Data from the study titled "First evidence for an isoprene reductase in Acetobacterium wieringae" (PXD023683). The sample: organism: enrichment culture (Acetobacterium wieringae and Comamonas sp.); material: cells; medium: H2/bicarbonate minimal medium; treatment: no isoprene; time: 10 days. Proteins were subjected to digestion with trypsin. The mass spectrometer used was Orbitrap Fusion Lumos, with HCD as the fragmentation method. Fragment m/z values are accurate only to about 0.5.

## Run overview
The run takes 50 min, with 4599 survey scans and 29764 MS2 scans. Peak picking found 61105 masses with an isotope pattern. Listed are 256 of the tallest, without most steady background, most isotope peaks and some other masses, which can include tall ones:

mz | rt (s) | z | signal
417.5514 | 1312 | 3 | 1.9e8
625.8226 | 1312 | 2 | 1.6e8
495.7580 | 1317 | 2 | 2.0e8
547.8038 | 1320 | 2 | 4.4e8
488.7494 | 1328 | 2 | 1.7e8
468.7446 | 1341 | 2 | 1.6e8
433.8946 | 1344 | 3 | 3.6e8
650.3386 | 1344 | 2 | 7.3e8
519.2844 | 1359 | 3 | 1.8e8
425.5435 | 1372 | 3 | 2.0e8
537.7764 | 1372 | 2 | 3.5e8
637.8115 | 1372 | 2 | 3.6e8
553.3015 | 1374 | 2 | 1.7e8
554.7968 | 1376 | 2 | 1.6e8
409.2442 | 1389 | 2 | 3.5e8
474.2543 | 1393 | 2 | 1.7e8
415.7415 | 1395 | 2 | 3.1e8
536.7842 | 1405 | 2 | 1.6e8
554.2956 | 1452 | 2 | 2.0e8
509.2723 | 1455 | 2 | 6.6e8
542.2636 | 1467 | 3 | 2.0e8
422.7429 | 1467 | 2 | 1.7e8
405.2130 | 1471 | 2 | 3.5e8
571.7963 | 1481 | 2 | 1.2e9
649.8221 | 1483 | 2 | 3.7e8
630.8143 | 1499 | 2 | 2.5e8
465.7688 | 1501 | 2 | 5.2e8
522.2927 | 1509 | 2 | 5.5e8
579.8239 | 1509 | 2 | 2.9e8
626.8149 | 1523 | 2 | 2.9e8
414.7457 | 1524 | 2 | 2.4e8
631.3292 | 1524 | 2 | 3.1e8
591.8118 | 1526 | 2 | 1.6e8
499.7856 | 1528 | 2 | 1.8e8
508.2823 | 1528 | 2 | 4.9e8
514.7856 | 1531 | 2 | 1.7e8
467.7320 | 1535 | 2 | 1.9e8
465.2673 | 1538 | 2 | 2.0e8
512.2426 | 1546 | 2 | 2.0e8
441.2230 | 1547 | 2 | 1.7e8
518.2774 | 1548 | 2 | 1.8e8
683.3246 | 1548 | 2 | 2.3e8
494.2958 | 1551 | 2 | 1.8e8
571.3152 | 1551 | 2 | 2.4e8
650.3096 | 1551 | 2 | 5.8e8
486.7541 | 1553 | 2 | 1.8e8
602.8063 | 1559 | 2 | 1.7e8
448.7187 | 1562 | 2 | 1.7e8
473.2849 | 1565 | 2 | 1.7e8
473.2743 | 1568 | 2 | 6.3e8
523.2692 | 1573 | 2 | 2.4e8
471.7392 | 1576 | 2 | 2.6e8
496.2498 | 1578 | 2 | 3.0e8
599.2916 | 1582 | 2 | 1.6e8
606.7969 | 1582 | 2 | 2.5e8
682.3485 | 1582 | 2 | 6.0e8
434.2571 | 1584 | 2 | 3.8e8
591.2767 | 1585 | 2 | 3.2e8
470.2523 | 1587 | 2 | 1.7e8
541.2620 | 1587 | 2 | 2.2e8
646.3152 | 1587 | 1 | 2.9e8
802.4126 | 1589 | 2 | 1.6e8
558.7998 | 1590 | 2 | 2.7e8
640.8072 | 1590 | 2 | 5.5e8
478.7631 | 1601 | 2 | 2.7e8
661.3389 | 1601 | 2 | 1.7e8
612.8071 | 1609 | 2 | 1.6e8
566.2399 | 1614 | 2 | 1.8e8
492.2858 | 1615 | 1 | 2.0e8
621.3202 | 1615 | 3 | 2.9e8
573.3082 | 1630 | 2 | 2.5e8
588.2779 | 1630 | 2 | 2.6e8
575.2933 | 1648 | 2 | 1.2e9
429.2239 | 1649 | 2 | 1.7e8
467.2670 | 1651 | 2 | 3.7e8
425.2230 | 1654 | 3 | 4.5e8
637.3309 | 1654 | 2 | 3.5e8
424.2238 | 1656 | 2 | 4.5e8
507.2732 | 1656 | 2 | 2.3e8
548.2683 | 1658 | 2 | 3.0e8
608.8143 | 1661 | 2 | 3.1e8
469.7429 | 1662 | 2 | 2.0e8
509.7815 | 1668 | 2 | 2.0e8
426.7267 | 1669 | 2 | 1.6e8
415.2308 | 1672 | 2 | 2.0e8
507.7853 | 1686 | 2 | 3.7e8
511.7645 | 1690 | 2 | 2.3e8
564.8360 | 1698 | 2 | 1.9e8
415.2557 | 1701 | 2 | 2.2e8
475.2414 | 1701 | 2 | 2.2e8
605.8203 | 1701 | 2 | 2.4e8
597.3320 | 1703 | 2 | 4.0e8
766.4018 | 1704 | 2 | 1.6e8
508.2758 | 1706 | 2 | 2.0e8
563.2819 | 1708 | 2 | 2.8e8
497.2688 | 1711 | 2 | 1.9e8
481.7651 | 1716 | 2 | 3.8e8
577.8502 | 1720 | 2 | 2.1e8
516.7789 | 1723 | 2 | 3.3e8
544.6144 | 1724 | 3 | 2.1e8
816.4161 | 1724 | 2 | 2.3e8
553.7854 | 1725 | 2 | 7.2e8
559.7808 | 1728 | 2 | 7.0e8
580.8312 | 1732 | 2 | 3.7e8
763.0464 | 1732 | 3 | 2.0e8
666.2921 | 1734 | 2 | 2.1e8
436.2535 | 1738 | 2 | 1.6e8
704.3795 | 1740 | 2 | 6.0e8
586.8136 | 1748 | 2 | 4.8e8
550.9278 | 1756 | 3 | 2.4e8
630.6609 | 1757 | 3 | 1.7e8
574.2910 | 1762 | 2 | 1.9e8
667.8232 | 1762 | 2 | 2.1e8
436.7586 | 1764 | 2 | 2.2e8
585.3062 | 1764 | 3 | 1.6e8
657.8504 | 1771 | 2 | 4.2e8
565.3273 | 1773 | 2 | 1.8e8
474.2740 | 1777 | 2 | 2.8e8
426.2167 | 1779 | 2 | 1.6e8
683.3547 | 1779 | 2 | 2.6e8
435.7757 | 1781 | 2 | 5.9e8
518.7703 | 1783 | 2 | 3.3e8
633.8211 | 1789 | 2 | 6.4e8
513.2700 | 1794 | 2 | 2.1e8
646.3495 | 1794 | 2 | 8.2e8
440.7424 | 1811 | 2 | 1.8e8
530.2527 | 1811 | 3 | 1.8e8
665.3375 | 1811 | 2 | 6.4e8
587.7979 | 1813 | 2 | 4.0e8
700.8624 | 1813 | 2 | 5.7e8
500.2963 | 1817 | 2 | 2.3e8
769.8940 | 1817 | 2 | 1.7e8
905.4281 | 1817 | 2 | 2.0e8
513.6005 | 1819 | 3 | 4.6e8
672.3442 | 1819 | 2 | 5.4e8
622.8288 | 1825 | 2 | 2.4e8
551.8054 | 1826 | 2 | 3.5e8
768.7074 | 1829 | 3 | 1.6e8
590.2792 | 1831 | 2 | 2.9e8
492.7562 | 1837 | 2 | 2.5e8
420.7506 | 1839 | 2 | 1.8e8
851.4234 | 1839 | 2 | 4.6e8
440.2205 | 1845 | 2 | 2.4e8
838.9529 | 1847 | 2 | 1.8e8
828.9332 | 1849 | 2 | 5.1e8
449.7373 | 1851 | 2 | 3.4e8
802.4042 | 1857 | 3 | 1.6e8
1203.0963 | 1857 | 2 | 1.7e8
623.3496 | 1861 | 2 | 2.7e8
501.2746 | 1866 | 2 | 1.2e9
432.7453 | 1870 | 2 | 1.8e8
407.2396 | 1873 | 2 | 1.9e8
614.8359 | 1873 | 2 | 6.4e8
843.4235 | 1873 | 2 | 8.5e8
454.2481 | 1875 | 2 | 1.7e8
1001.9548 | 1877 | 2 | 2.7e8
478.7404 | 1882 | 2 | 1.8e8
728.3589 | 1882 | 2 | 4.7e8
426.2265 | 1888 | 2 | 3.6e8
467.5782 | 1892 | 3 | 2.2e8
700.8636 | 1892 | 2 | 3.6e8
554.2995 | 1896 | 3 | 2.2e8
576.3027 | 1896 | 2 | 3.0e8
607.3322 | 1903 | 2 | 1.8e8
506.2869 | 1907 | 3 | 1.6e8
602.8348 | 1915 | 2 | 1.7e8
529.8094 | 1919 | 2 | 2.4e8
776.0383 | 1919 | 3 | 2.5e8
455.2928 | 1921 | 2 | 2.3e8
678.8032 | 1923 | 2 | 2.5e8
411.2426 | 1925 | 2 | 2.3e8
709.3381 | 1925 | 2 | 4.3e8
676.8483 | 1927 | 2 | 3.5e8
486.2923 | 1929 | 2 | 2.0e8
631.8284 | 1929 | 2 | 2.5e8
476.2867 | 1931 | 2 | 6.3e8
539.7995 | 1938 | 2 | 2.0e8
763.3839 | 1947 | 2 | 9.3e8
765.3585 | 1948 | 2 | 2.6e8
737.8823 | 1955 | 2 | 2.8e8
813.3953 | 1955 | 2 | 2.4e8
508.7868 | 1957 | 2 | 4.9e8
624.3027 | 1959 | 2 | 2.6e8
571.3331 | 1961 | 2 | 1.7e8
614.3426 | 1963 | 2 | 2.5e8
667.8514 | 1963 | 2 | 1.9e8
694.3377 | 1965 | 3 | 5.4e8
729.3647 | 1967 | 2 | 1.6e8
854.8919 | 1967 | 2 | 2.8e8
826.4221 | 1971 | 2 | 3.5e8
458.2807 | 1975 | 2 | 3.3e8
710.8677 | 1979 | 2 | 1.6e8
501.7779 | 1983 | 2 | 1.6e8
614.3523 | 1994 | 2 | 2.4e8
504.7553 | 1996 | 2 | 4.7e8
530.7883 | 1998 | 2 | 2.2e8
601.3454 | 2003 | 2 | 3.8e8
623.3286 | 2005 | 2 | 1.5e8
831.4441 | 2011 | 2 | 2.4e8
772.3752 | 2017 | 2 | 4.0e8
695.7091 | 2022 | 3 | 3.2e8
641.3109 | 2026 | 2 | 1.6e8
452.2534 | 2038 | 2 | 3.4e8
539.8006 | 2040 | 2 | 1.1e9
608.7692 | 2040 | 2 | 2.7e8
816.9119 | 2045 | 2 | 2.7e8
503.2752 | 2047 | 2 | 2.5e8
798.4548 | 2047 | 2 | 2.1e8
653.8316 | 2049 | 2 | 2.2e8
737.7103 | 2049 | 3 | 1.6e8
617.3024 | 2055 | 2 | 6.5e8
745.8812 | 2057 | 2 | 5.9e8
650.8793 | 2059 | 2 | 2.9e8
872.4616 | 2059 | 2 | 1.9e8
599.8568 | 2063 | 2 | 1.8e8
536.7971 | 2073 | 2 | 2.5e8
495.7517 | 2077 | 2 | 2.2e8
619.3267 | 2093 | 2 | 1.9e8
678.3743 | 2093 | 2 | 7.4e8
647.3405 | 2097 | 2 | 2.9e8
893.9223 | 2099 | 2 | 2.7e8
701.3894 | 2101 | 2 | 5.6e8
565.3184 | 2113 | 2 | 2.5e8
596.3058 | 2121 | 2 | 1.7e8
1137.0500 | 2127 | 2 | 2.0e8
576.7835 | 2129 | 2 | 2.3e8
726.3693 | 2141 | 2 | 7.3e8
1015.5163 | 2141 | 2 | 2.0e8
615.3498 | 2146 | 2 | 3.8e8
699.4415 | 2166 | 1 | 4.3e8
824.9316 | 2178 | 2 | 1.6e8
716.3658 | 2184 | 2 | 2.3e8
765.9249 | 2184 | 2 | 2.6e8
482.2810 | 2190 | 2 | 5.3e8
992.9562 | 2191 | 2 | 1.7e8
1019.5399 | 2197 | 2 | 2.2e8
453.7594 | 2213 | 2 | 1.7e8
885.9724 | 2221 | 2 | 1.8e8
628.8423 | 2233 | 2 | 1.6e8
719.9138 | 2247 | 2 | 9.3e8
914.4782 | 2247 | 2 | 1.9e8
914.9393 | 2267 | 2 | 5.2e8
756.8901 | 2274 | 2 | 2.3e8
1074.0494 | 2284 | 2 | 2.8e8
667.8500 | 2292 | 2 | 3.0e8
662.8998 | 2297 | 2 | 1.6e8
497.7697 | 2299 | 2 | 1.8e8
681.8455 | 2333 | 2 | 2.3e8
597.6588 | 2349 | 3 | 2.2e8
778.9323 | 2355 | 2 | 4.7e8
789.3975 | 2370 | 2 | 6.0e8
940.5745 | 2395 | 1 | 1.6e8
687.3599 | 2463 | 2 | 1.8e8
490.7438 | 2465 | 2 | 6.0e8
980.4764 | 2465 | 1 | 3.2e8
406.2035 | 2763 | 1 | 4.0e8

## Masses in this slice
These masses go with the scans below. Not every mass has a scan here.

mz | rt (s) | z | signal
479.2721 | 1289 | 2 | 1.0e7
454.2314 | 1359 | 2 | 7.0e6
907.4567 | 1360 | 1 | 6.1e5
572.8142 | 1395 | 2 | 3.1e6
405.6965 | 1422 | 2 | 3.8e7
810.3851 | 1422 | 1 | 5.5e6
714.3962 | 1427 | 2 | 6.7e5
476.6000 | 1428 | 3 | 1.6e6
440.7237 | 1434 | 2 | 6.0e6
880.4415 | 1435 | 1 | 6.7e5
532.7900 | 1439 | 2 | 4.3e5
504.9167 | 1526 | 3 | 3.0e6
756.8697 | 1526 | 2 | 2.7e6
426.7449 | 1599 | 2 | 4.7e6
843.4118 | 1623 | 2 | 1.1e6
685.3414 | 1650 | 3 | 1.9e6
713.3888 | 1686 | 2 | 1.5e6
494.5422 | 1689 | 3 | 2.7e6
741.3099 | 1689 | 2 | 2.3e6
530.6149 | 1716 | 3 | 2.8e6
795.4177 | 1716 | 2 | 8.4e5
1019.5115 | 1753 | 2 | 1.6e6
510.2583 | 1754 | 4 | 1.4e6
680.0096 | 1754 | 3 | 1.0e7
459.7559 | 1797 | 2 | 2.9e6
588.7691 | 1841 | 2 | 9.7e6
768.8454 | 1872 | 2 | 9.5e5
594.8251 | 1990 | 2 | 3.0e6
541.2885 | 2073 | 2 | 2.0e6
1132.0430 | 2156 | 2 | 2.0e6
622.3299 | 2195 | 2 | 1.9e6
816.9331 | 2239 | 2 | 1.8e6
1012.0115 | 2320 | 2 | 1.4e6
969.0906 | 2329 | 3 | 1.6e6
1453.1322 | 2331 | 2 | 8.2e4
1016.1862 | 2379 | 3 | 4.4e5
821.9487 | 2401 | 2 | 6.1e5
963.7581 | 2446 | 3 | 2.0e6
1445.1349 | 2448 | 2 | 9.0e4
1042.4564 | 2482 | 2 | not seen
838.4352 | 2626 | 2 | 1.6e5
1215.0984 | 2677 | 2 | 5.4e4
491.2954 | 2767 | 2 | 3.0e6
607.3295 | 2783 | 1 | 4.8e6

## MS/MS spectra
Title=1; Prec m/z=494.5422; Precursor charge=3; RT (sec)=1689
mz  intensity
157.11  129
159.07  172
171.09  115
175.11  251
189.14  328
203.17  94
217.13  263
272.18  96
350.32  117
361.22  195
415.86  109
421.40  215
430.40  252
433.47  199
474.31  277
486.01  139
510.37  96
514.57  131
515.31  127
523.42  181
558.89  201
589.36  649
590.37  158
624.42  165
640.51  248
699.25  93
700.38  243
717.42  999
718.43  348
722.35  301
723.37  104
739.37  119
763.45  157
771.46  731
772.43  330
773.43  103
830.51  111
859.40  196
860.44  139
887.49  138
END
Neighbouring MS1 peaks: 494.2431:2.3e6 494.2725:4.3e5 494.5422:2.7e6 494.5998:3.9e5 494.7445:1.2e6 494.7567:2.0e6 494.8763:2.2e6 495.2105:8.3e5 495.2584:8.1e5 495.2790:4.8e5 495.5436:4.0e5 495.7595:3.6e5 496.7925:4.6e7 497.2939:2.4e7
Ion assignments:
mz,ion
175.11,y1
722.35,y6
859.40,y7
430.40,y7²⁺
523.42,y8²⁺
558.89,y9²⁺
640.51,y10²⁺
203.17,b2
157.11,y1-H2O
272.18,y2-H2O
474.31,y4-H2O
159.07,imm W
723.37,y6+i
860.44,y7+i
Sequence: SDYAWHTEAMDR, probability 0.99

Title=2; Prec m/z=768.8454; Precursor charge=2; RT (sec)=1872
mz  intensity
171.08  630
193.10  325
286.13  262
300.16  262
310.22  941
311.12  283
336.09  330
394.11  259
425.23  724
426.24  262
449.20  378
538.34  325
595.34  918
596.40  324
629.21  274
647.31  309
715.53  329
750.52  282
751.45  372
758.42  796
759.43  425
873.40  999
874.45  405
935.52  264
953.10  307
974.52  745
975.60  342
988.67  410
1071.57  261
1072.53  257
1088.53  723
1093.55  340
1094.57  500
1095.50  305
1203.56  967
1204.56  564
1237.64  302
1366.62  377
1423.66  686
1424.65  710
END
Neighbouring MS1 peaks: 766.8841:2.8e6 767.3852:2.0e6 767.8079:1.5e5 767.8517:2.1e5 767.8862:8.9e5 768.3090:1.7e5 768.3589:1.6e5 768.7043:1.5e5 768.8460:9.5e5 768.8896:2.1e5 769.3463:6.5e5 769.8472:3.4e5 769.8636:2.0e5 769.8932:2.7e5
Ion assignments:
mz,ion
310.22,y2
425.23,y3
538.34,y4
595.34,y5
758.42,y6
873.40,y7
974.52,y8
1088.53,y9
1203.56,y10
1366.62,y11
1423.66,y12
171.08,b2
449.20,b4
1071.57,y9-NH3
647.31,b6-NH3
426.24,y3+i
596.40,y5+i
759.43,y6+i
874.45,y7+i
975.60,y8+i
1204.56,y10+i
1424.65,y12+i
Sequence: IGYDNTDYGIDYK, probability 0.99

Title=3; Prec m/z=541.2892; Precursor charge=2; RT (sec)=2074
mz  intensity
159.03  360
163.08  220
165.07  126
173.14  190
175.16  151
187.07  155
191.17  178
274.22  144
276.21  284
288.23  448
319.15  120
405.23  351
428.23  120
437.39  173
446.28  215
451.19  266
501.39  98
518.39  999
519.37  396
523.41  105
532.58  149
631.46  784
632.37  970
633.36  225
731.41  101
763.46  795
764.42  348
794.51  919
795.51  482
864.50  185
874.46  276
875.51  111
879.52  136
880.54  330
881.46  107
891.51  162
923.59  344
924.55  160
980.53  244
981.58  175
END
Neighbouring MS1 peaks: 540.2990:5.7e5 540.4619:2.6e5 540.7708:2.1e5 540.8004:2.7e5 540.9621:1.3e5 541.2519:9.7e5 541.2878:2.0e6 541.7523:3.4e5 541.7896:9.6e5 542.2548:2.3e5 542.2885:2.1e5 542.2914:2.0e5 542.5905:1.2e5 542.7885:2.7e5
Ion assignments:
mz,ion
175.16,y1
274.22,y2
405.23,y3
518.39,y4
631.46,y5
794.51,y6
923.59,y7
980.53,y8
159.03,b2
288.23,b3
451.19,b4
501.39,y4-NH3
879.52,a8
532.58,p-H2O²⁺
519.37,y4+i
795.51,y6+i
924.55,y7+i
981.58,y8+i
Sequence: TGEYILMVR, probability 0.99

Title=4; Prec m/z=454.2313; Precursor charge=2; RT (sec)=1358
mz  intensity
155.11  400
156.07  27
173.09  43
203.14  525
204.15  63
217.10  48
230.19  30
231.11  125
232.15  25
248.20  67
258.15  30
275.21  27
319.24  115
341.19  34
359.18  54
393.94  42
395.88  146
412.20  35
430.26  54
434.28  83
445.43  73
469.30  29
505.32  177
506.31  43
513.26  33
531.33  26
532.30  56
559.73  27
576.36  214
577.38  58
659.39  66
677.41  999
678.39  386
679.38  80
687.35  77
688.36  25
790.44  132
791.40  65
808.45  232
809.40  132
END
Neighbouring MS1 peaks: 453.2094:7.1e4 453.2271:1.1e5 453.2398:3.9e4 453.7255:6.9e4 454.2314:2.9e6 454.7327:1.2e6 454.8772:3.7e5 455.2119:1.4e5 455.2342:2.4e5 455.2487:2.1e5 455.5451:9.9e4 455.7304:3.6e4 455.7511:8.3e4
Ion assignments:
mz,ion
248.20,y2
319.24,y3
434.28,y4
505.32,y5
576.36,y6
677.41,y7
808.45,y8
231.11,b2
230.19,y2-H2O
659.39,y7-H2O
790.44,y8-H2O
395.88,y8-H2O²⁺
203.14,a2
445.43,p-H2O²⁺
506.31,y5+i
577.38,y6+i
678.39,y7+i
809.40,y8+i
Sequence: VMTAADATK, probability 0.99

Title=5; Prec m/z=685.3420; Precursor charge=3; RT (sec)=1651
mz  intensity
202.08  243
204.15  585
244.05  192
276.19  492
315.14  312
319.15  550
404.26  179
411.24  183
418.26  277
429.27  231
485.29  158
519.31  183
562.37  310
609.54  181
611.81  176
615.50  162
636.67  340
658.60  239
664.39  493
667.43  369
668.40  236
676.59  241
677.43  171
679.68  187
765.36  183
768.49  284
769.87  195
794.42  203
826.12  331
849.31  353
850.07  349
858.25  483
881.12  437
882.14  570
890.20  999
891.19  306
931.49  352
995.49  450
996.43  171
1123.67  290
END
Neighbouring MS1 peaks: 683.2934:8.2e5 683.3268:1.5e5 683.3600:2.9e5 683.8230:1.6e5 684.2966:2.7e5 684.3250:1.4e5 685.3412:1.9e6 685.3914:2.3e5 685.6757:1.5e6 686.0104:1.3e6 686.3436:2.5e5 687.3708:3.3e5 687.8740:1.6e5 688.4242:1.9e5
Ion assignments:
mz,ion
204.15,y2
319.15,y3
418.26,y4
664.39,y6
765.36,y7
995.49,y9
1123.67,y10
562.37,y10²⁺
611.81,y11²⁺
676.59,y12²⁺
768.49,y14²⁺
826.12,y15²⁺
890.20,y16²⁺
276.19,b2
404.26,b3
519.31,b4
931.49,b8
636.67,y17³⁺ or b17³⁺
679.68,p-H2O³⁺
996.43,y9+i
Sequence: FKQDAIEVKDDTM[Oxidation]VVDGK, probability 0.99

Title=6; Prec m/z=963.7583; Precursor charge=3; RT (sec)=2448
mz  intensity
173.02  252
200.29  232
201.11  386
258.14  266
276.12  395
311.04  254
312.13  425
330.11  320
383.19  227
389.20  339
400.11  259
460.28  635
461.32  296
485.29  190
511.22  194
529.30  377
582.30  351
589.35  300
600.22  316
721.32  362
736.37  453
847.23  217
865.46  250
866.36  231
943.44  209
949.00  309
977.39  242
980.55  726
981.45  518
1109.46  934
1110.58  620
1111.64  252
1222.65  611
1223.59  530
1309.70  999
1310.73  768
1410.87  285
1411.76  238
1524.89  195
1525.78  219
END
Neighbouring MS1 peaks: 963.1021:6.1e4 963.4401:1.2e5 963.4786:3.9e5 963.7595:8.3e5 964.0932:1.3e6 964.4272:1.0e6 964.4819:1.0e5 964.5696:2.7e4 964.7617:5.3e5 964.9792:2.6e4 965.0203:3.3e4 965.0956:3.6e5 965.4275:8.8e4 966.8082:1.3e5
Ion assignments:
mz,ion
276.12,y2
389.20,y3
460.28,y4
589.35,y5
736.37,y6
865.46,y7
980.55,y8
1109.46,y9
1222.65,y10
1309.70,y11
1410.87,y12
1524.89,y13
201.11,b2
330.11,b3
529.30,b5
600.22,b6
977.39,b9
258.14,y2-H2O
312.13,b3-H2O
383.19,b4-H2O
511.22,b5-H2O
582.30,b6-H2O
173.02,a2
981.45,y8+i
1110.58,y9+i
1223.59,y10+i
1310.73,y11+i
1411.76,y12+i
1525.78,y13+i
Sequence: EAEAQAFTEMAGENTSLEDEFEALEK, probability 0.99

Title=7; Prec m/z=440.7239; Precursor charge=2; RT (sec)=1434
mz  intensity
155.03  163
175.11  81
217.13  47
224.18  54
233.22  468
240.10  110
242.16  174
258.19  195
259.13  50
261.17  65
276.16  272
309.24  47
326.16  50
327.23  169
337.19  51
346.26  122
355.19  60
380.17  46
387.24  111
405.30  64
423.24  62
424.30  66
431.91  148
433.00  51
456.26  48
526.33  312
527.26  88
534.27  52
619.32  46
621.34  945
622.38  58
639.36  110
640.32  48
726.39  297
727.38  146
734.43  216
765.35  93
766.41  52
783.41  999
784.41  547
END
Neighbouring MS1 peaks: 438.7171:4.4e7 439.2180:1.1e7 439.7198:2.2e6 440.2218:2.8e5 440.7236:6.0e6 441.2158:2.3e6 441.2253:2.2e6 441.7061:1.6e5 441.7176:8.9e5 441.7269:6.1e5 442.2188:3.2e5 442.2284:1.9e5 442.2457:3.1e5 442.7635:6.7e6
Ion assignments:
mz,ion
276.16,y2
526.33,y4
639.36,y5
726.39,y6
783.41,y7
155.03,b2
242.16,b3
355.19,b4
734.43,b7
258.19,y2-H2O
765.35,y7-H2O
224.18,b3-H2O
337.19,b4-H2O
424.30,b5-H2O
327.23,a4
431.91,p-H2O²⁺
527.26,y4+i
640.32,y5+i
727.38,y6+i
784.41,y7+i
Sequence: PGSISYEK, probability 0.99

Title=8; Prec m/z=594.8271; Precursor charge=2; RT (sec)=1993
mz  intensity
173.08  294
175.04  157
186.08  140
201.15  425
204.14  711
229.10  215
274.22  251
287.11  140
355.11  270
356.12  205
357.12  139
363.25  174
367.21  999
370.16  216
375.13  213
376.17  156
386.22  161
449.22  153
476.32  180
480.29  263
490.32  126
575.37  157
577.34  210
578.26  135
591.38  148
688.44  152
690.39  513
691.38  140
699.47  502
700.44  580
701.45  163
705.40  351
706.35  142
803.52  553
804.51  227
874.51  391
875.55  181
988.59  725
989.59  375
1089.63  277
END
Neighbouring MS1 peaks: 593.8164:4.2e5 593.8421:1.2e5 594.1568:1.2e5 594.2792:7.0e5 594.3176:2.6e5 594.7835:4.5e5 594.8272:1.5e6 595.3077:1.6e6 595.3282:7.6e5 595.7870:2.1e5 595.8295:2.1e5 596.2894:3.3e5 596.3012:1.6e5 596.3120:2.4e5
Ion assignments:
mz,ion
363.25,y3
476.32,y4
575.37,y5
690.39,y6
803.52,y7
874.51,y8
988.59,y9
1089.63,y10
201.15,b2
386.22,b4
173.08,a2
287.11,a3
691.38,y6+i
804.51,y7+i
875.55,y8+i
989.59,y9+i
Sequence: VTNAIDVLTDK, probability 0.99

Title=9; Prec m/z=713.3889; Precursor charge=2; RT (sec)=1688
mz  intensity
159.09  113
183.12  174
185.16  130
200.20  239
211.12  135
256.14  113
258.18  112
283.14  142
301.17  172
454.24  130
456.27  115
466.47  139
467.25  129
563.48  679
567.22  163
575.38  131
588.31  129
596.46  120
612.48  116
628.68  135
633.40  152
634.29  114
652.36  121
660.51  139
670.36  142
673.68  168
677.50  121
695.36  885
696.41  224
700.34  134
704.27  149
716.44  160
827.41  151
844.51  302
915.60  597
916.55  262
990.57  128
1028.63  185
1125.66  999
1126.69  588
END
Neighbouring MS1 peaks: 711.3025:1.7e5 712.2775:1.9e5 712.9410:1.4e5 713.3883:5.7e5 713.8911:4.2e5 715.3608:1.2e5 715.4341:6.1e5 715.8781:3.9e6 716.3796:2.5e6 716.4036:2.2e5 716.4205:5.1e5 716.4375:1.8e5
Ion assignments:
mz,ion
588.31,y5
716.44,y6
844.51,y7
915.60,y8
1028.63,y9
1125.66,y10
563.48,y10²⁺
200.20,b3
301.17,b4
258.18,y2-H2O
633.40,y12-H2O²⁺
183.12,b3-NH3
283.14,b4-H2O
704.27,p-H2O²⁺
916.55,y8+i
1126.69,y10+i
Sequence: AAGTPLAQQAQLEK, probability 0.99

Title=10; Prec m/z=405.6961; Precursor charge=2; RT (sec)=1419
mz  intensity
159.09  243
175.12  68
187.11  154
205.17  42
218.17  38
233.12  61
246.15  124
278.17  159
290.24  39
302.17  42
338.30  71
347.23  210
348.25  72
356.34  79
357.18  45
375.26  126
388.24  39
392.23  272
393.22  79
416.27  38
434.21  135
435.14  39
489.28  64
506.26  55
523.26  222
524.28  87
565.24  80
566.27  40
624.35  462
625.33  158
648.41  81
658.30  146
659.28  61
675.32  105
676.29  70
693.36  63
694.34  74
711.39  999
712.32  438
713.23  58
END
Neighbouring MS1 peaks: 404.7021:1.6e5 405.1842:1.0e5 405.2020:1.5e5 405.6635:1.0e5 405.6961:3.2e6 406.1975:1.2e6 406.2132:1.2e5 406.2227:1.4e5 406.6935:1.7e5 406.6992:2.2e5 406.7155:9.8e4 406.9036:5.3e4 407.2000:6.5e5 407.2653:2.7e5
Ion assignments:
mz,ion
278.17,y2
392.23,y3
523.26,y4
624.35,y5
711.39,y6
356.34,y6²⁺
187.11,b2
375.26,y3-NH3
506.26,y4-NH3
693.36,y6-H2O
694.34,y6-NH3
347.23,y6-H2O²⁺
159.09,a2
393.22,y3+i
524.28,y4+i
625.33,y5+i
712.32,y6+i
Sequence: VSTMNMK, probability 0.98

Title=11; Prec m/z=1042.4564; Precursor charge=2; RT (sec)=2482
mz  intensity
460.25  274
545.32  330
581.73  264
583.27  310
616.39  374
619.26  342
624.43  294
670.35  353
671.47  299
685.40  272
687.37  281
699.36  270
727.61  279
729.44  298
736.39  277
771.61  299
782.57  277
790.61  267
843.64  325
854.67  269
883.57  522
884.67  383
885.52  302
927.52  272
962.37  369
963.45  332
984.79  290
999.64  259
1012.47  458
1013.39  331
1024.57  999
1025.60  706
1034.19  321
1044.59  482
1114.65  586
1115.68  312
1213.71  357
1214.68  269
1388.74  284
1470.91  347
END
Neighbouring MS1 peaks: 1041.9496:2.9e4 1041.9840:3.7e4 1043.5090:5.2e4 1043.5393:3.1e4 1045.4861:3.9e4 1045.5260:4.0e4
Ion assignments: none
Sequence: no reliable match

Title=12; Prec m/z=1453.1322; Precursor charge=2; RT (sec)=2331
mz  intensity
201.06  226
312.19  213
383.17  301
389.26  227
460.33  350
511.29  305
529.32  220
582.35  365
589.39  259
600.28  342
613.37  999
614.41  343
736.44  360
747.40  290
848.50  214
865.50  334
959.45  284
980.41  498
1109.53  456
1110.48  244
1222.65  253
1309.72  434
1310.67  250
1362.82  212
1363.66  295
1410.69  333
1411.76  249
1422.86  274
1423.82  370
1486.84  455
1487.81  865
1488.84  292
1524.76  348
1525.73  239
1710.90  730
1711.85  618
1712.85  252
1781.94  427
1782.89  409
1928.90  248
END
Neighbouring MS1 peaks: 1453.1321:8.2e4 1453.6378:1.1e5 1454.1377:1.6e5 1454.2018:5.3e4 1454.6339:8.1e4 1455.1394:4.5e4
Against scan 6, this peptide measures about 16.00 Da heavier. The peaks in common include scan 6's y6, y7, y8, y9, y10, y11, y12 and y13.
Ion assignments:
mz,ion
389.26,y3
460.33,y4
589.39,y5
736.44,y6
865.50,y7
980.41,y8
1109.53,y9
1222.65,y10
1309.72,y11
1410.69,y12
1524.76,y13
1710.90,y15
1781.94,y16
1928.90,y17
201.06,b2
529.32,b5
600.28,b6
747.40,b7
312.19,b3-H2O
383.17,b4-H2O
511.29,b5-H2O
582.35,b6-H2O
959.45,b9-H2O
1363.66,b13-H2O
848.50,b8 or y7-NH3
1110.48,y9+i
1310.67,y11+i
1411.76,y12+i
1525.73,y13+i
1711.85,y15+i
1782.89,y16+i
Sequence: EAEAQAFTEM[Oxidation]AGENTSLEDEFEALEK, probability 0.99

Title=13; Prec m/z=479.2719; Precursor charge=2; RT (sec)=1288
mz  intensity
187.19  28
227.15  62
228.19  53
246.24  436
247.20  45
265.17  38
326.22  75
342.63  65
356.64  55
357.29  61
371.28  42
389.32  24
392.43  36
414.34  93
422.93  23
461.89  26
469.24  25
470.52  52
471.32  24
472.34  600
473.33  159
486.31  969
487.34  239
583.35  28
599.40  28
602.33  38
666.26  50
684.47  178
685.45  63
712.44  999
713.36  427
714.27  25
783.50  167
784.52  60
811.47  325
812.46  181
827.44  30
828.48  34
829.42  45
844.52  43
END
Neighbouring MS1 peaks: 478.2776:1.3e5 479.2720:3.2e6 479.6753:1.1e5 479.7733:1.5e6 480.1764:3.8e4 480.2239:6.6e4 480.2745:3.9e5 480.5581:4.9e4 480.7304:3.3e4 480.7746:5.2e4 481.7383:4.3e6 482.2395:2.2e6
Ion assignments:
mz,ion
246.24,y2
472.34,y4
844.52,y7
422.93,y7²⁺
371.28,b3
486.31,b4
583.35,b5
712.44,b6
811.47,b7
357.29,y3-H2O
827.44,y7-NH3
469.24,b4-NH3
187.19,a2
684.47,a6
783.50,a7
473.33,y4+i
487.34,b4+i
713.36,b6+i
812.46,b7+i
Sequence: LTRDPEVK, probability 0.99

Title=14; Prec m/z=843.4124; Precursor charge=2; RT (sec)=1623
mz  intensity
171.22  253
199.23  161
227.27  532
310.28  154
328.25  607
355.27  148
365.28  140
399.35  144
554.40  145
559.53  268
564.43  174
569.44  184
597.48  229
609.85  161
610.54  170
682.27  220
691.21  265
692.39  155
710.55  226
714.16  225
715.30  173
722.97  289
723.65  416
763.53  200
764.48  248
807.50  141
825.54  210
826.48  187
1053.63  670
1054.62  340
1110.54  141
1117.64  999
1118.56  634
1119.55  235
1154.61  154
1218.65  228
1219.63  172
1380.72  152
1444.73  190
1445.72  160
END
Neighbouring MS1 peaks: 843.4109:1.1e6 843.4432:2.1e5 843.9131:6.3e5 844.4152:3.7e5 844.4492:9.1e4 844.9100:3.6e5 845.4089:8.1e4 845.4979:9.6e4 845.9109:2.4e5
Ion assignments:
mz,ion
365.28,y3
564.43,y5
763.53,y7
1117.64,y10
559.53,y10²⁺
1218.65,y11
609.85,y11²⁺
1444.73,y13
722.97,y13²⁺
171.22,b2
569.44,b6
714.16,y13-H2O²⁺
1118.56,y10+i
1219.63,y11+i
1445.72,y13+i
Sequence: GLAPETPEQAQAQAM[Oxidation]K, probability 0.99

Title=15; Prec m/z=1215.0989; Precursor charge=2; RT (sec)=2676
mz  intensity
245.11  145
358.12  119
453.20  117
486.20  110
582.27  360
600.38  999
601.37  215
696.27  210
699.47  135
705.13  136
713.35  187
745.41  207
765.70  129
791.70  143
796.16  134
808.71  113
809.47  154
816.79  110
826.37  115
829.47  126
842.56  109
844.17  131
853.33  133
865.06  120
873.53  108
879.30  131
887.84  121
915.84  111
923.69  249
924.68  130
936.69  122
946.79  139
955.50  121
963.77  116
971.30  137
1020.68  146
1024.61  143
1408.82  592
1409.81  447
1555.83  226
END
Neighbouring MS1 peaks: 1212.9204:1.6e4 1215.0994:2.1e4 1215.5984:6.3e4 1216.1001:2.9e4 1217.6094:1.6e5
Ion assignments: none
Sequence: no peptide assigned

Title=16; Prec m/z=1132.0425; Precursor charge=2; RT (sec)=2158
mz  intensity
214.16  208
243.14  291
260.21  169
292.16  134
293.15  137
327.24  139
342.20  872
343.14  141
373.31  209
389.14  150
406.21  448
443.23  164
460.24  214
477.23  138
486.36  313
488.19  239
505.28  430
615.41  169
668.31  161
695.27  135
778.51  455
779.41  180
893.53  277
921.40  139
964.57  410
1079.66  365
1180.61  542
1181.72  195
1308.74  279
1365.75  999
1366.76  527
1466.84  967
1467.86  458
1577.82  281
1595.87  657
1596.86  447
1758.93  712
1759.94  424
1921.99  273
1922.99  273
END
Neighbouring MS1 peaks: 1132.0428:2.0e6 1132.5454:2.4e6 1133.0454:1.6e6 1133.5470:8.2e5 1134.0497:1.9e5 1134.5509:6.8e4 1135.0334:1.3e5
Ion assignments:
mz,ion
260.21,y2
373.31,y3
486.36,y4
615.41,y5
778.51,y6
893.53,y7
964.57,y8
1079.66,y9
1180.61,y10
1308.74,y11
1365.75,y12
1466.84,y13
1595.87,y14
1758.93,y15
1921.99,y16
214.16,b2
342.20,b3
505.28,b4
668.31,b5
243.14,y2-NH3
1577.82,y14-H2O
488.19,b4-NH3
477.23,a4
1181.72,y10+i
1366.76,y12+i
1467.86,y13+i
1596.86,y14+i
1759.94,y15+i
1922.99,y16+i
Sequence: VNQYYETGQTDADYELLIK, probability 0.99

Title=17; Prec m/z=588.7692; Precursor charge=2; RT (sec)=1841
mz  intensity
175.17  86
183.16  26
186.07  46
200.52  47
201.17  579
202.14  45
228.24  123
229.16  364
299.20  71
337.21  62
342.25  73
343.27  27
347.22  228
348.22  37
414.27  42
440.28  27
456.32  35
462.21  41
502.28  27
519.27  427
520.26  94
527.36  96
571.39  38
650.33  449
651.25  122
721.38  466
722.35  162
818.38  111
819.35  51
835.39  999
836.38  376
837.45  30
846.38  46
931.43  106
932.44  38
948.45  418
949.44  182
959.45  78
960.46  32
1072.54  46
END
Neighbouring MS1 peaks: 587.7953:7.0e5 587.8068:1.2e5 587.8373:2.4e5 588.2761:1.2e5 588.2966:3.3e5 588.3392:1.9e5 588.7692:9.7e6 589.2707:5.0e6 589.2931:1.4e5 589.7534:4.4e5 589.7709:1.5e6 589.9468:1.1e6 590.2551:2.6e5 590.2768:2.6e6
Ion assignments:
mz,ion
175.17,y1
347.22,y3
462.21,y4
519.27,y5
650.33,y6
721.38,y7
835.39,y8
948.45,y9
229.16,b2
342.25,b3
456.32,b4
527.36,b5
502.28,y5-NH3
818.38,y8-NH3
931.43,y9-NH3
201.17,a2
520.26,y5+i
651.25,y6+i
722.35,y7+i
819.35,y8-NH3+i
836.38,y8+i
932.44,y9-NH3+i
949.44,y9+i
Sequence: DIINAMGDGDR, probability 0.99

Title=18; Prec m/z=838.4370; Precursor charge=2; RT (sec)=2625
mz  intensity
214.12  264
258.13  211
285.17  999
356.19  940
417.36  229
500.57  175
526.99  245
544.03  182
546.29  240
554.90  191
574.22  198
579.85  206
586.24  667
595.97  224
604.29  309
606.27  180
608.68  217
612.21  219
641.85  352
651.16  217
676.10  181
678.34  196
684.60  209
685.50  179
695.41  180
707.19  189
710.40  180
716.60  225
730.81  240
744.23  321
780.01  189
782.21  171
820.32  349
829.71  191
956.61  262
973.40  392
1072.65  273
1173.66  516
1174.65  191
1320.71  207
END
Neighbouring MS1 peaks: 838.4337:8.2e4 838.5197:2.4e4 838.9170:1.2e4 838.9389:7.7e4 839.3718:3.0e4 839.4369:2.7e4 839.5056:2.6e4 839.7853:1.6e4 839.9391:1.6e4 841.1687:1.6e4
Ion assignments:
mz,ion
417.36,y4
546.29,y5
716.60,y7
973.40,y9
1072.65,y10
1173.66,y11
1320.71,y12
214.12,b2
285.17,b3
356.19,b4
604.29,b6
258.13,y2-NH3
586.24,b6-H2O
829.71,p-H2O²⁺
1174.65,y11+i
Sequence: [Carbamyl]-GIAAFTVQEAVEAAQK, probability 0.85

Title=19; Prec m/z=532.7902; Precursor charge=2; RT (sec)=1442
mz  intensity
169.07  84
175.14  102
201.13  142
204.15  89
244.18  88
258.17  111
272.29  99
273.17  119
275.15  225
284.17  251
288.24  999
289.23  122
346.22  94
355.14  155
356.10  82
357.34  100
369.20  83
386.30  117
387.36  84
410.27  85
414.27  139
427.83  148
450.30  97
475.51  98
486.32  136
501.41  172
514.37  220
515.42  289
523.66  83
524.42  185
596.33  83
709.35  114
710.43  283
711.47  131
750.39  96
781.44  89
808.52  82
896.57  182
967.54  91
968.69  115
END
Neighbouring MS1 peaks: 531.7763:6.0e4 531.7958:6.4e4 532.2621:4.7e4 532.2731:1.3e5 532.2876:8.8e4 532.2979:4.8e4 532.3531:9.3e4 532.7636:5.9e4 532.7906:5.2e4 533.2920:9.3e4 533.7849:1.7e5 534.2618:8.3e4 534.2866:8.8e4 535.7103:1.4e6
Ion assignments:
mz,ion
514.37,y4
710.43,y6
355.14,b4
284.17,b3 or y2
781.44,y7 or b8
523.66,p-H2O²⁺
711.47,y6+i
Sequence: SPVAVPTEHK, probability 0.90

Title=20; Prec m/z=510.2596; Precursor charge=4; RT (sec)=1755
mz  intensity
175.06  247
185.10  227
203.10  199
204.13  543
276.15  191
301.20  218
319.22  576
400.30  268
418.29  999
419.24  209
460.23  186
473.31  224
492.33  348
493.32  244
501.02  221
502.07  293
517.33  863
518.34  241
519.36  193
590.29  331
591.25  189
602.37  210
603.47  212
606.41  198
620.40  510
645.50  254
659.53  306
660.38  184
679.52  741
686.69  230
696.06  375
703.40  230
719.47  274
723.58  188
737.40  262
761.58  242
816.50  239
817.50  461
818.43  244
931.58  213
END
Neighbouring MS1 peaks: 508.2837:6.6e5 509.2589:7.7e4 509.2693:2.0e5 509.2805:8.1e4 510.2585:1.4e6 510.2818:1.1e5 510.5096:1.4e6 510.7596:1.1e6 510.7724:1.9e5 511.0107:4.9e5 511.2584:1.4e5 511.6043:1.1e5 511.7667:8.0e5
Compared with scan 5, this peptide measures about 15.99 Da lighter. The peaks in common include scan 5's b2, b8, y2, y3 and y4.
Ion assignments:
mz,ion
204.13,y2
319.22,y3
418.29,y4
517.33,y5
276.15,b2
203.10,b3²⁺
590.29,b5
703.40,b6
931.58,b8
645.50,b11²⁺
696.06,b12²⁺
761.58,b13²⁺
301.20,y3-H2O
400.30,y4-H2O
659.53,y12-H2O²⁺
419.24,y4+i
518.34,y5+i
Sequence: FKQDAIEVKDDTMVVDGK, probability 0.99

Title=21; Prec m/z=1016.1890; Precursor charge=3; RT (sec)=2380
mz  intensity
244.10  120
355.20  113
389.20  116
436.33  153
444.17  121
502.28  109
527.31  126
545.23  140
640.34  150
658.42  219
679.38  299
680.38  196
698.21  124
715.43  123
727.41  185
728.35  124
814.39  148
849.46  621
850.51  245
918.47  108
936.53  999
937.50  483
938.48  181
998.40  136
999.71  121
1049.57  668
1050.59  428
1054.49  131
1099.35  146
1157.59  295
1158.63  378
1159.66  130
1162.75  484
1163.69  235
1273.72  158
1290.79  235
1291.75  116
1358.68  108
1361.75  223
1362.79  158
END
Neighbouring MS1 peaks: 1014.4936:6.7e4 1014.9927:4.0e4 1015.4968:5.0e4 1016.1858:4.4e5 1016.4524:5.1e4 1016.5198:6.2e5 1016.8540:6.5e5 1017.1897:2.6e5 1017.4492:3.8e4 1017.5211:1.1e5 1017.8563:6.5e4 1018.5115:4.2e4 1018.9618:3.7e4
Ion assignments:
mz,ion
436.33,y4
679.38,y6
849.46,y8
936.53,y9
1049.57,y10
1162.75,y11
1290.79,y12
1361.75,y13
502.28,b5
658.42,b7
999.71,b20²⁺
918.47,y9-H2O
355.20,b4-H2O
640.34,b7-H2O
727.41,b8-H2O
814.39,b9-H2O
1099.35,y21-H2O²⁺ or b22²⁺
850.51,y8+i
937.50,y9+i
1050.59,y10+i
1163.69,y11+i
1291.75,y12+i
1362.79,y13+i
Sequence: ITSAEGVSSPLEGTLDQAQLLSGINETTSK, probability 0.90

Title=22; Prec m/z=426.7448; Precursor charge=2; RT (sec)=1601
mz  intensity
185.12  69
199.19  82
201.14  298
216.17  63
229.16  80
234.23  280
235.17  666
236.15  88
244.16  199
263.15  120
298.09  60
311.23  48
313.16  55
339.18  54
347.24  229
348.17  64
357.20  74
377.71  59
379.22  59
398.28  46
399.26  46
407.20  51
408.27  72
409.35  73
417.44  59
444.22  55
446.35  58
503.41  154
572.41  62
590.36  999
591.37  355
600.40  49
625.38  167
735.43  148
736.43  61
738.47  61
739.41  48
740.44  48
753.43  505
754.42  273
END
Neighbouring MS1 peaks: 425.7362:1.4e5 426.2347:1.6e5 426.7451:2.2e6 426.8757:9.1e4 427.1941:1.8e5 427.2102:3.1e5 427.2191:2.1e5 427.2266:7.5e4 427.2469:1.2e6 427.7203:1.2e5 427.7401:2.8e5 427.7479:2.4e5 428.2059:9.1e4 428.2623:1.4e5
Ion assignments:
mz,ion
234.23,y2
347.24,y3
446.35,y4
503.41,y5
590.36,y6
753.43,y7
263.15,b2
407.20,b4
216.17,y2-H2O
572.41,y6-H2O
735.43,y7-H2O
235.17,a2
379.22,a4
591.37,y6+i
754.42,y7+i
Sequence: VYSGVLSK, probability 0.99

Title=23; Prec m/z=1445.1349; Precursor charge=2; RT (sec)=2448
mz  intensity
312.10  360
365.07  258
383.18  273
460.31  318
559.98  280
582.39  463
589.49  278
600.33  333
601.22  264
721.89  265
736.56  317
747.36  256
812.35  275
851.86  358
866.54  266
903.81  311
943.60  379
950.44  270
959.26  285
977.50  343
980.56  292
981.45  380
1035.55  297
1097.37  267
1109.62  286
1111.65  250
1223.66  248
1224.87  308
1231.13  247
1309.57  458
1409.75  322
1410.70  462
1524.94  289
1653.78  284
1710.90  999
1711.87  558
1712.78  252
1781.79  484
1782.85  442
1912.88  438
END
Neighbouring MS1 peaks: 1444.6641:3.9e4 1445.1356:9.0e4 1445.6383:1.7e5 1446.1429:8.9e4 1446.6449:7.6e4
Same neutral mass as scan 6, at another charge and at about the same time. Shared peaks include that scan's y4, y5, y6, y8, y9, y11, y12 and y13.
Ion assignments:
mz,ion
460.31,y4
589.49,y5
736.56,y6
980.56,y8
1109.62,y9
1309.57,y11
1410.70,y12
1524.94,y13
1653.78,y14
1710.90,y15
1781.79,y16
1912.88,y17
600.33,b6
747.36,b7
977.50,b9
312.10,b3-H2O
383.18,b4-H2O
582.39,b6-H2O
1711.87,y15+i
1782.85,y16+i
Sequence: EAEAQAFTEMAGENTSLEDEFEALEK, probability 0.99

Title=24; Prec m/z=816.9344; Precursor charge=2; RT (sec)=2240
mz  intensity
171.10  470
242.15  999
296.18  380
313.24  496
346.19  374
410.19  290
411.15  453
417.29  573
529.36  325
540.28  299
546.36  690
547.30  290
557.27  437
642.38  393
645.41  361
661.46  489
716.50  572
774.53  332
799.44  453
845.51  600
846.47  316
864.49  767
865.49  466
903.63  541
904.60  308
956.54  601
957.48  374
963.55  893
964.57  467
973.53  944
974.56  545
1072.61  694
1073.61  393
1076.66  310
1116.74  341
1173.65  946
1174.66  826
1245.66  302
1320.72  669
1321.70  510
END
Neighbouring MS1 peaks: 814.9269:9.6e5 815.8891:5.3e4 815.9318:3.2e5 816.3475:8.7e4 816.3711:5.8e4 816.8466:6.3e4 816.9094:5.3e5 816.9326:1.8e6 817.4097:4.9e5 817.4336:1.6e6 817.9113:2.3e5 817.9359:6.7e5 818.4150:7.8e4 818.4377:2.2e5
Compared with scan 18, this peptide measures about 43.01 Da lighter. Recurring here: scan 18's y4, y5, y7, y9, y10, y11 and y12. Moved by the same mass: scan 18's b2 to 171.10, b3 to 242.15, b4 to 313.24.
Ion assignments:
mz,ion
346.19,y3
417.29,y4
546.36,y5
645.41,y6
716.50,y7
845.51,y8
973.53,y9
1072.61,y10
1173.65,y11
1320.72,y12
171.10,b2
242.15,b3
313.24,b4
642.38,b7-H2O
547.30,y5+i
846.47,y8+i
974.56,y9+i
1073.61,y10+i
1174.66,y11+i
1321.70,y12+i
Sequence: GIAAFTVQEAVEAAQK, probability 0.99

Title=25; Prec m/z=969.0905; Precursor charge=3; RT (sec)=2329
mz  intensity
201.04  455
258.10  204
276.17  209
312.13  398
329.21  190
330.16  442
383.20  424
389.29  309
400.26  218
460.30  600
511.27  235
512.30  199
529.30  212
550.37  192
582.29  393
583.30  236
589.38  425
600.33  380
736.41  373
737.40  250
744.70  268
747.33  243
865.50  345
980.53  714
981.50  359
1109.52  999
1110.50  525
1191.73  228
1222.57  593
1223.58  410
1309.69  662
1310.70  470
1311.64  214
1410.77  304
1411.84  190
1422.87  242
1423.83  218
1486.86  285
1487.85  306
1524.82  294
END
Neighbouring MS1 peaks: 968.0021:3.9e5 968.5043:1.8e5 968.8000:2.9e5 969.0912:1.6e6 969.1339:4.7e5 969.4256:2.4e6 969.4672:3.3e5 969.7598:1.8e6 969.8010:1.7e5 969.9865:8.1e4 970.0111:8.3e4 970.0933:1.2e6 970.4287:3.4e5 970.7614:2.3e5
The same neutral mass as scan 12, in a different charge state and at about the same time. The peaks in common include that scan's y6, y7, y8, y9, y10, y11, y12 and y13.
Ion assignments:
mz,ion
276.17,y2
389.29,y3
460.30,y4
589.38,y5
736.41,y6
865.50,y7
980.53,y8
1109.52,y9
1222.57,y10
1309.69,y11
1410.77,y12
1524.82,y13
201.04,b2
330.16,b3
529.30,b5
600.33,b6
747.33,b7
312.13,b3-H2O
383.20,b4-H2O
511.27,b5-H2O
582.29,b6-H2O
981.50,y8+i
1110.50,y9+i
1310.70,y11+i
1411.84,y12+i
Sequence: EAEAQAFTEM[Oxidation]AGENTSLEDEFEALEK, probability 0.99

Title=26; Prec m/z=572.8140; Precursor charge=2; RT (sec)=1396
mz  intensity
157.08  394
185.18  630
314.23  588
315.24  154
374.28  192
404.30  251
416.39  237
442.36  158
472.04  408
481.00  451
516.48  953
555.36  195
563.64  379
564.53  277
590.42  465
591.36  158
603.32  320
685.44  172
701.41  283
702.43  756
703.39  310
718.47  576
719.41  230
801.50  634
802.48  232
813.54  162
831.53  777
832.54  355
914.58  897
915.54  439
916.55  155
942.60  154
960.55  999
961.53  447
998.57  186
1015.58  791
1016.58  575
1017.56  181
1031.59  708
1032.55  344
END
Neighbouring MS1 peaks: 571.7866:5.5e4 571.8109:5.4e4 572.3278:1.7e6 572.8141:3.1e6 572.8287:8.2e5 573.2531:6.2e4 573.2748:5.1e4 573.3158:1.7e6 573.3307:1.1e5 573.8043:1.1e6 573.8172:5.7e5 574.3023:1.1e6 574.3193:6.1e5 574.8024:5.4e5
Ion assignments:
mz,ion
404.30,y3
590.42,y5
718.47,y6
831.53,y7
416.39,y7²⁺
960.55,y8
481.00,y8²⁺
1031.59,y9
516.48,y9²⁺
185.18,b2
314.23,b3
555.36,b5
998.57,b9
701.41,y6-NH3
813.54,y7-H2O
942.60,y8-H2O
157.08,a2
563.64,p-H2O²⁺
591.36,y5+i
719.41,y6+i
832.54,y7+i
961.53,y8+i
1032.55,y9+i
Sequence: IAELQADKEK, probability 0.99

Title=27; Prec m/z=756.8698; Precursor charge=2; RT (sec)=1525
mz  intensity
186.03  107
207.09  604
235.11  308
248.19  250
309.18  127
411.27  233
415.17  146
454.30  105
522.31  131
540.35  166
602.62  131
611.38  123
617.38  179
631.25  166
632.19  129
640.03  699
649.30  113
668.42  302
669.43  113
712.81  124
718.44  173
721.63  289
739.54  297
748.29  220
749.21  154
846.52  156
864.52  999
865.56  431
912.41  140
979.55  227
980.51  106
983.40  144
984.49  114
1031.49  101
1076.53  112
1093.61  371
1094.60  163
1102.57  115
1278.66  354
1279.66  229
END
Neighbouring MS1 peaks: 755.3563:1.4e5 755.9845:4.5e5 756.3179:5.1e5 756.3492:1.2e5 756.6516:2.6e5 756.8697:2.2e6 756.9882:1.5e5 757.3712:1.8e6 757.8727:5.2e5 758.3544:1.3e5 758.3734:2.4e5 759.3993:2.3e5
Ion assignments:
mz,ion
248.19,y2
411.27,y3
540.35,y4
668.42,y5
864.52,y7
979.55,y8
1093.61,y9
611.38,y10²⁺
1278.66,y11
640.03,y11²⁺
721.63,y12²⁺
235.11,b2
649.30,b6
1102.57,b10
522.31,y4-H2O
846.52,y7-H2O
1076.53,y9-NH3
631.25,b6-H2O
207.09,a2
669.43,y5+i
865.56,y7+i
980.51,y8+i
1094.60,y9+i
1279.66,y11+i
Sequence: AYGQNDPVKEYTK, probability 0.99

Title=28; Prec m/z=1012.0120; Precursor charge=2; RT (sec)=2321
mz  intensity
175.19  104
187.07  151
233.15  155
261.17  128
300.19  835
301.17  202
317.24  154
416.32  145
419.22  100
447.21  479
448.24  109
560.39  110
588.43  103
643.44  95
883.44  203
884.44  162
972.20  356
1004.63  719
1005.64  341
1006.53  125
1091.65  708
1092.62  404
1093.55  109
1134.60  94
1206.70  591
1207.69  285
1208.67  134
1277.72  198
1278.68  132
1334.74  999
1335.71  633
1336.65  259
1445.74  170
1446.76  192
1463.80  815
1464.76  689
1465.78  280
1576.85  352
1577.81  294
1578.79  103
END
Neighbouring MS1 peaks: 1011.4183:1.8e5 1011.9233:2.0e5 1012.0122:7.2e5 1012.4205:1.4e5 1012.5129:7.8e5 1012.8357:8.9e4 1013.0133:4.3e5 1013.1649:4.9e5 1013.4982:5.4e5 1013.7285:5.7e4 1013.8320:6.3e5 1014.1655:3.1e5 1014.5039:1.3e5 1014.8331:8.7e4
Ion assignments:
mz,ion
175.19,y1
317.24,y3
416.32,y4
643.44,y6
1004.63,y9
1091.65,y10
1206.70,y11
1277.72,y12
1334.74,y13
1463.80,y14
1576.85,y15
187.07,b2
300.19,b3
447.21,b4
560.39,b5
1445.74,y14-H2O
1446.76,y14-NH3
419.22,a4
448.24,b4+i
1005.64,y9+i
1092.62,y10+i
1207.69,y11+i
1278.68,y12+i
1335.71,y13+i
1464.76,y14+i
1577.81,y15+i
Sequence: DALFIEGADSPYTNIVAAR, probability 0.99

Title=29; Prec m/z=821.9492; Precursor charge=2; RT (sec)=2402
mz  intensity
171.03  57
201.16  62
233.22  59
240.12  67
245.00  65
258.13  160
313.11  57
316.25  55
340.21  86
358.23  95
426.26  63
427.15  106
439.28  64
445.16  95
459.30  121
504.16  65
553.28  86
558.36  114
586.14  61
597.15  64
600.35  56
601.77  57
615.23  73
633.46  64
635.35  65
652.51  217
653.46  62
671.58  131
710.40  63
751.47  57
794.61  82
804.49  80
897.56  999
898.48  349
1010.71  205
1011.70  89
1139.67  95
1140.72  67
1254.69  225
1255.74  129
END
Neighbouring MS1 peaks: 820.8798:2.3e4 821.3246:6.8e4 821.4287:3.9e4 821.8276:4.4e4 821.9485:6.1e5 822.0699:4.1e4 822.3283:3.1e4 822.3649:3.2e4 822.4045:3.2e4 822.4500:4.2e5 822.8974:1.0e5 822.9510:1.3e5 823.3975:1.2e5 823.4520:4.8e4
Ion assignments:
mz,ion
459.30,y4
558.36,y5
671.58,y6
897.56,y8
1010.71,y9
1139.67,y10
1254.69,y11
504.16,b5
633.46,b6
171.03,b2-H2O
258.13,b3-H2O
615.23,b6-H2O
898.48,y8+i
1011.70,y9+i
1140.72,y10+i
1255.74,y11+i
Sequence: STSLDELPELVNVVK, probability 0.99

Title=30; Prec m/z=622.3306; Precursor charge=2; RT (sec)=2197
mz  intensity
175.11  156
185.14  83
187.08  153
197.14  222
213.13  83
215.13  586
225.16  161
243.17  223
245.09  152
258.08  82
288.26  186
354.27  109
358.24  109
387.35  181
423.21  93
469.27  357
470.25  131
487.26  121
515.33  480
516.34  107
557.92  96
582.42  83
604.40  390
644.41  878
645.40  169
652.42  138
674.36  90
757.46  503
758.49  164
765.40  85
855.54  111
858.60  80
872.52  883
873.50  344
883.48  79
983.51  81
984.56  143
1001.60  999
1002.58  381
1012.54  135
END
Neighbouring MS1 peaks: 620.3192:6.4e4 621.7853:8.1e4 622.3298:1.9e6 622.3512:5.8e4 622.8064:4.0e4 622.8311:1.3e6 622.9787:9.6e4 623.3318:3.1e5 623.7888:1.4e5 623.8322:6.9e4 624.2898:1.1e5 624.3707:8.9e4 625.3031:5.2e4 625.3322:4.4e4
Ion assignments:
mz,ion
175.11,y1
288.26,y2
387.35,y3
515.33,y4
644.41,y5
757.46,y6
872.52,y7
1001.60,y8
557.92,y9²⁺
243.17,b2
487.26,b4
855.54,y7-NH3
983.51,y8-H2O
984.56,y8-NH3
225.16,b2-H2O
354.27,b3-H2O
469.27,b4-H2O
215.13,a2
470.25,b4-H2O+i
516.34,y4+i
645.40,y5+i
758.49,y6+i
873.50,y7+i
1002.58,y8+i
Sequence: ELEDLEQVLR, probability 0.99

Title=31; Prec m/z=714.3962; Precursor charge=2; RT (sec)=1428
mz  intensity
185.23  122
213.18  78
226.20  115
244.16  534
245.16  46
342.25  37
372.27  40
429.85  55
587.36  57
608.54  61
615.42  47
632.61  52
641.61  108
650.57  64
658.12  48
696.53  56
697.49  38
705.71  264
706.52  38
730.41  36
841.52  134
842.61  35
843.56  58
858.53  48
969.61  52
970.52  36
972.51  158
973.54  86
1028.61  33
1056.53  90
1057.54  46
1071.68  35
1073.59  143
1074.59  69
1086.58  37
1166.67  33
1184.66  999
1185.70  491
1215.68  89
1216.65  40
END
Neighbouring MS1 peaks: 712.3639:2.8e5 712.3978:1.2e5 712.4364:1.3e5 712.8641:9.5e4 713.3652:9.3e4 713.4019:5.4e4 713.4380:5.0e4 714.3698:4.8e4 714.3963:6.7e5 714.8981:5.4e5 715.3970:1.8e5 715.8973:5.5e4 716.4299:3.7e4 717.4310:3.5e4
Ion assignments:
mz,ion
244.16,y2
372.27,y3
587.36,y5
858.53,y7
429.85,y7²⁺
973.54,y8
1086.58,y9
1215.68,y10
608.54,y10²⁺
658.12,y11²⁺
213.18,b2
342.25,b3
841.52,b7
969.61,b8
1056.53,b9
1184.66,b10
641.61,b11²⁺
226.20,y2-H2O
1166.67,b10-H2O
185.23,a2
1028.61,a9
705.71,p-H2O²⁺
842.61,b7+i
970.52,b8+i
1057.54,b9+i
1185.70,b10+i
1216.65,y10+i
Sequence: LVELDRDQSKPK, probability 0.99

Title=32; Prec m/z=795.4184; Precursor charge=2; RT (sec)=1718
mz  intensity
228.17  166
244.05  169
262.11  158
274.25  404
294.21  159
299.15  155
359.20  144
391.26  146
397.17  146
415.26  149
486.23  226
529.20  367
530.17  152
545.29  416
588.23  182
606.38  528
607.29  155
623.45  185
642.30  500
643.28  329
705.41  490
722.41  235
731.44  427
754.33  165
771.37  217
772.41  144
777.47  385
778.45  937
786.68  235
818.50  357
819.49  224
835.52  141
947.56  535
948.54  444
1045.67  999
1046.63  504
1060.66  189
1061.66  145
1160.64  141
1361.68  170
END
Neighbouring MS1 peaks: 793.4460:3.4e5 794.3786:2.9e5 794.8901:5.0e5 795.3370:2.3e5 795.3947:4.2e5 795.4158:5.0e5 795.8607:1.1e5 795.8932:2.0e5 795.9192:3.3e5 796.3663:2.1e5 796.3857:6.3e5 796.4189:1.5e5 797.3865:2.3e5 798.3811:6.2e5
Ion assignments:
mz,ion
274.25,y2
486.23,y4
623.45,y5
722.41,y6
835.52,y7
948.54,y8
1045.67,y9
1160.64,y10
244.05,b2
359.20,b3
545.29,b5
642.30,b6
705.41,y6-NH3
818.50,y7-NH3
786.68,p-H2O²⁺
819.49,y7-NH3+i
1046.63,y9+i
Sequence: DKDADPIIVHPDVR, probability 0.99

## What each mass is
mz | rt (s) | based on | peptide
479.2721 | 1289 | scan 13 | LTRDPEVK
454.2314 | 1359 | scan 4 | VMTAADATK
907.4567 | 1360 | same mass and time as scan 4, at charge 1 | VMTAADATK
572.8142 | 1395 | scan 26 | IAELQADKEK
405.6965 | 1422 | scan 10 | VSTMNMK
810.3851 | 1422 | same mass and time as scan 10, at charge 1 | VSTMNMK
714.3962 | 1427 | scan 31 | LVELDRDQSKPK
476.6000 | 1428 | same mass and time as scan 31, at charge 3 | LVELDRDQSKPK
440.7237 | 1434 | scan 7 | PGSISYEK
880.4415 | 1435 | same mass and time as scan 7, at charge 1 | PGSISYEK
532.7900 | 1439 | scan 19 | SPVAVPTEHK
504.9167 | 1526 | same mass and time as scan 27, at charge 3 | AYGQNDPVKEYTK
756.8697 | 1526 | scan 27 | AYGQNDPVKEYTK
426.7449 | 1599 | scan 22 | VYSGVLSK
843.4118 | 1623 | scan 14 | GLAPETPEQAQAQAM[Oxidation]K
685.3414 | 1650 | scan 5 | FKQDAIEVKDDTM[Oxidation]VVDGK
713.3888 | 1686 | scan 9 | AAGTPLAQQAQLEK
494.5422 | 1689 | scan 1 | SDYAWHTEAMDR
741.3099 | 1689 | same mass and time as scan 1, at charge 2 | SDYAWHTEAMDR
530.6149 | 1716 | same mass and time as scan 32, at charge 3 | DKDADPIIVHPDVR
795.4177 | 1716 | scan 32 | DKDADPIIVHPDVR
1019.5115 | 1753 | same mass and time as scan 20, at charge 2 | FKQDAIEVKDDTMVVDGK
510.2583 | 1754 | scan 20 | FKQDAIEVKDDTMVVDGK
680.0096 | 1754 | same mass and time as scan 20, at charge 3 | FKQDAIEVKDDTMVVDGK
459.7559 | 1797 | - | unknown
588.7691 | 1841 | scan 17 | DIINAMGDGDR
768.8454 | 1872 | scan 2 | IGYDNTDYGIDYK
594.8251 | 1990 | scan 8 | VTNAIDVLTDK
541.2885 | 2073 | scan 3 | TGEYILMVR
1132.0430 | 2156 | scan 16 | VNQYYETGQTDADYELLIK
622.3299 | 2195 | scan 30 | ELEDLEQVLR
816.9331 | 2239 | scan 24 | GIAAFTVQEAVEAAQK
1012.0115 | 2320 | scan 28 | DALFIEGADSPYTNIVAAR
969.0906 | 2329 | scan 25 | EAEAQAFTEM[Oxidation]AGENTSLEDEFEALEK
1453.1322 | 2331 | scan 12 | EAEAQAFTEM[Oxidation]AGENTSLEDEFEALEK
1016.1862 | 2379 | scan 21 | ITSAEGVSSPLEGTLDQAQLLSGINETTSK
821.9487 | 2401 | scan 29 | STSLDELPELVNVVK
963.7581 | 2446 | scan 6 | EAEAQAFTEMAGENTSLEDEFEALEK
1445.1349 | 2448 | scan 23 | EAEAQAFTEMAGENTSLEDEFEALEK
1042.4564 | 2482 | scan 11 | unknown
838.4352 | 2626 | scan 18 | [Carbamyl]-GIAAFTVQEAVEAAQK
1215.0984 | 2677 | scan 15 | unknown
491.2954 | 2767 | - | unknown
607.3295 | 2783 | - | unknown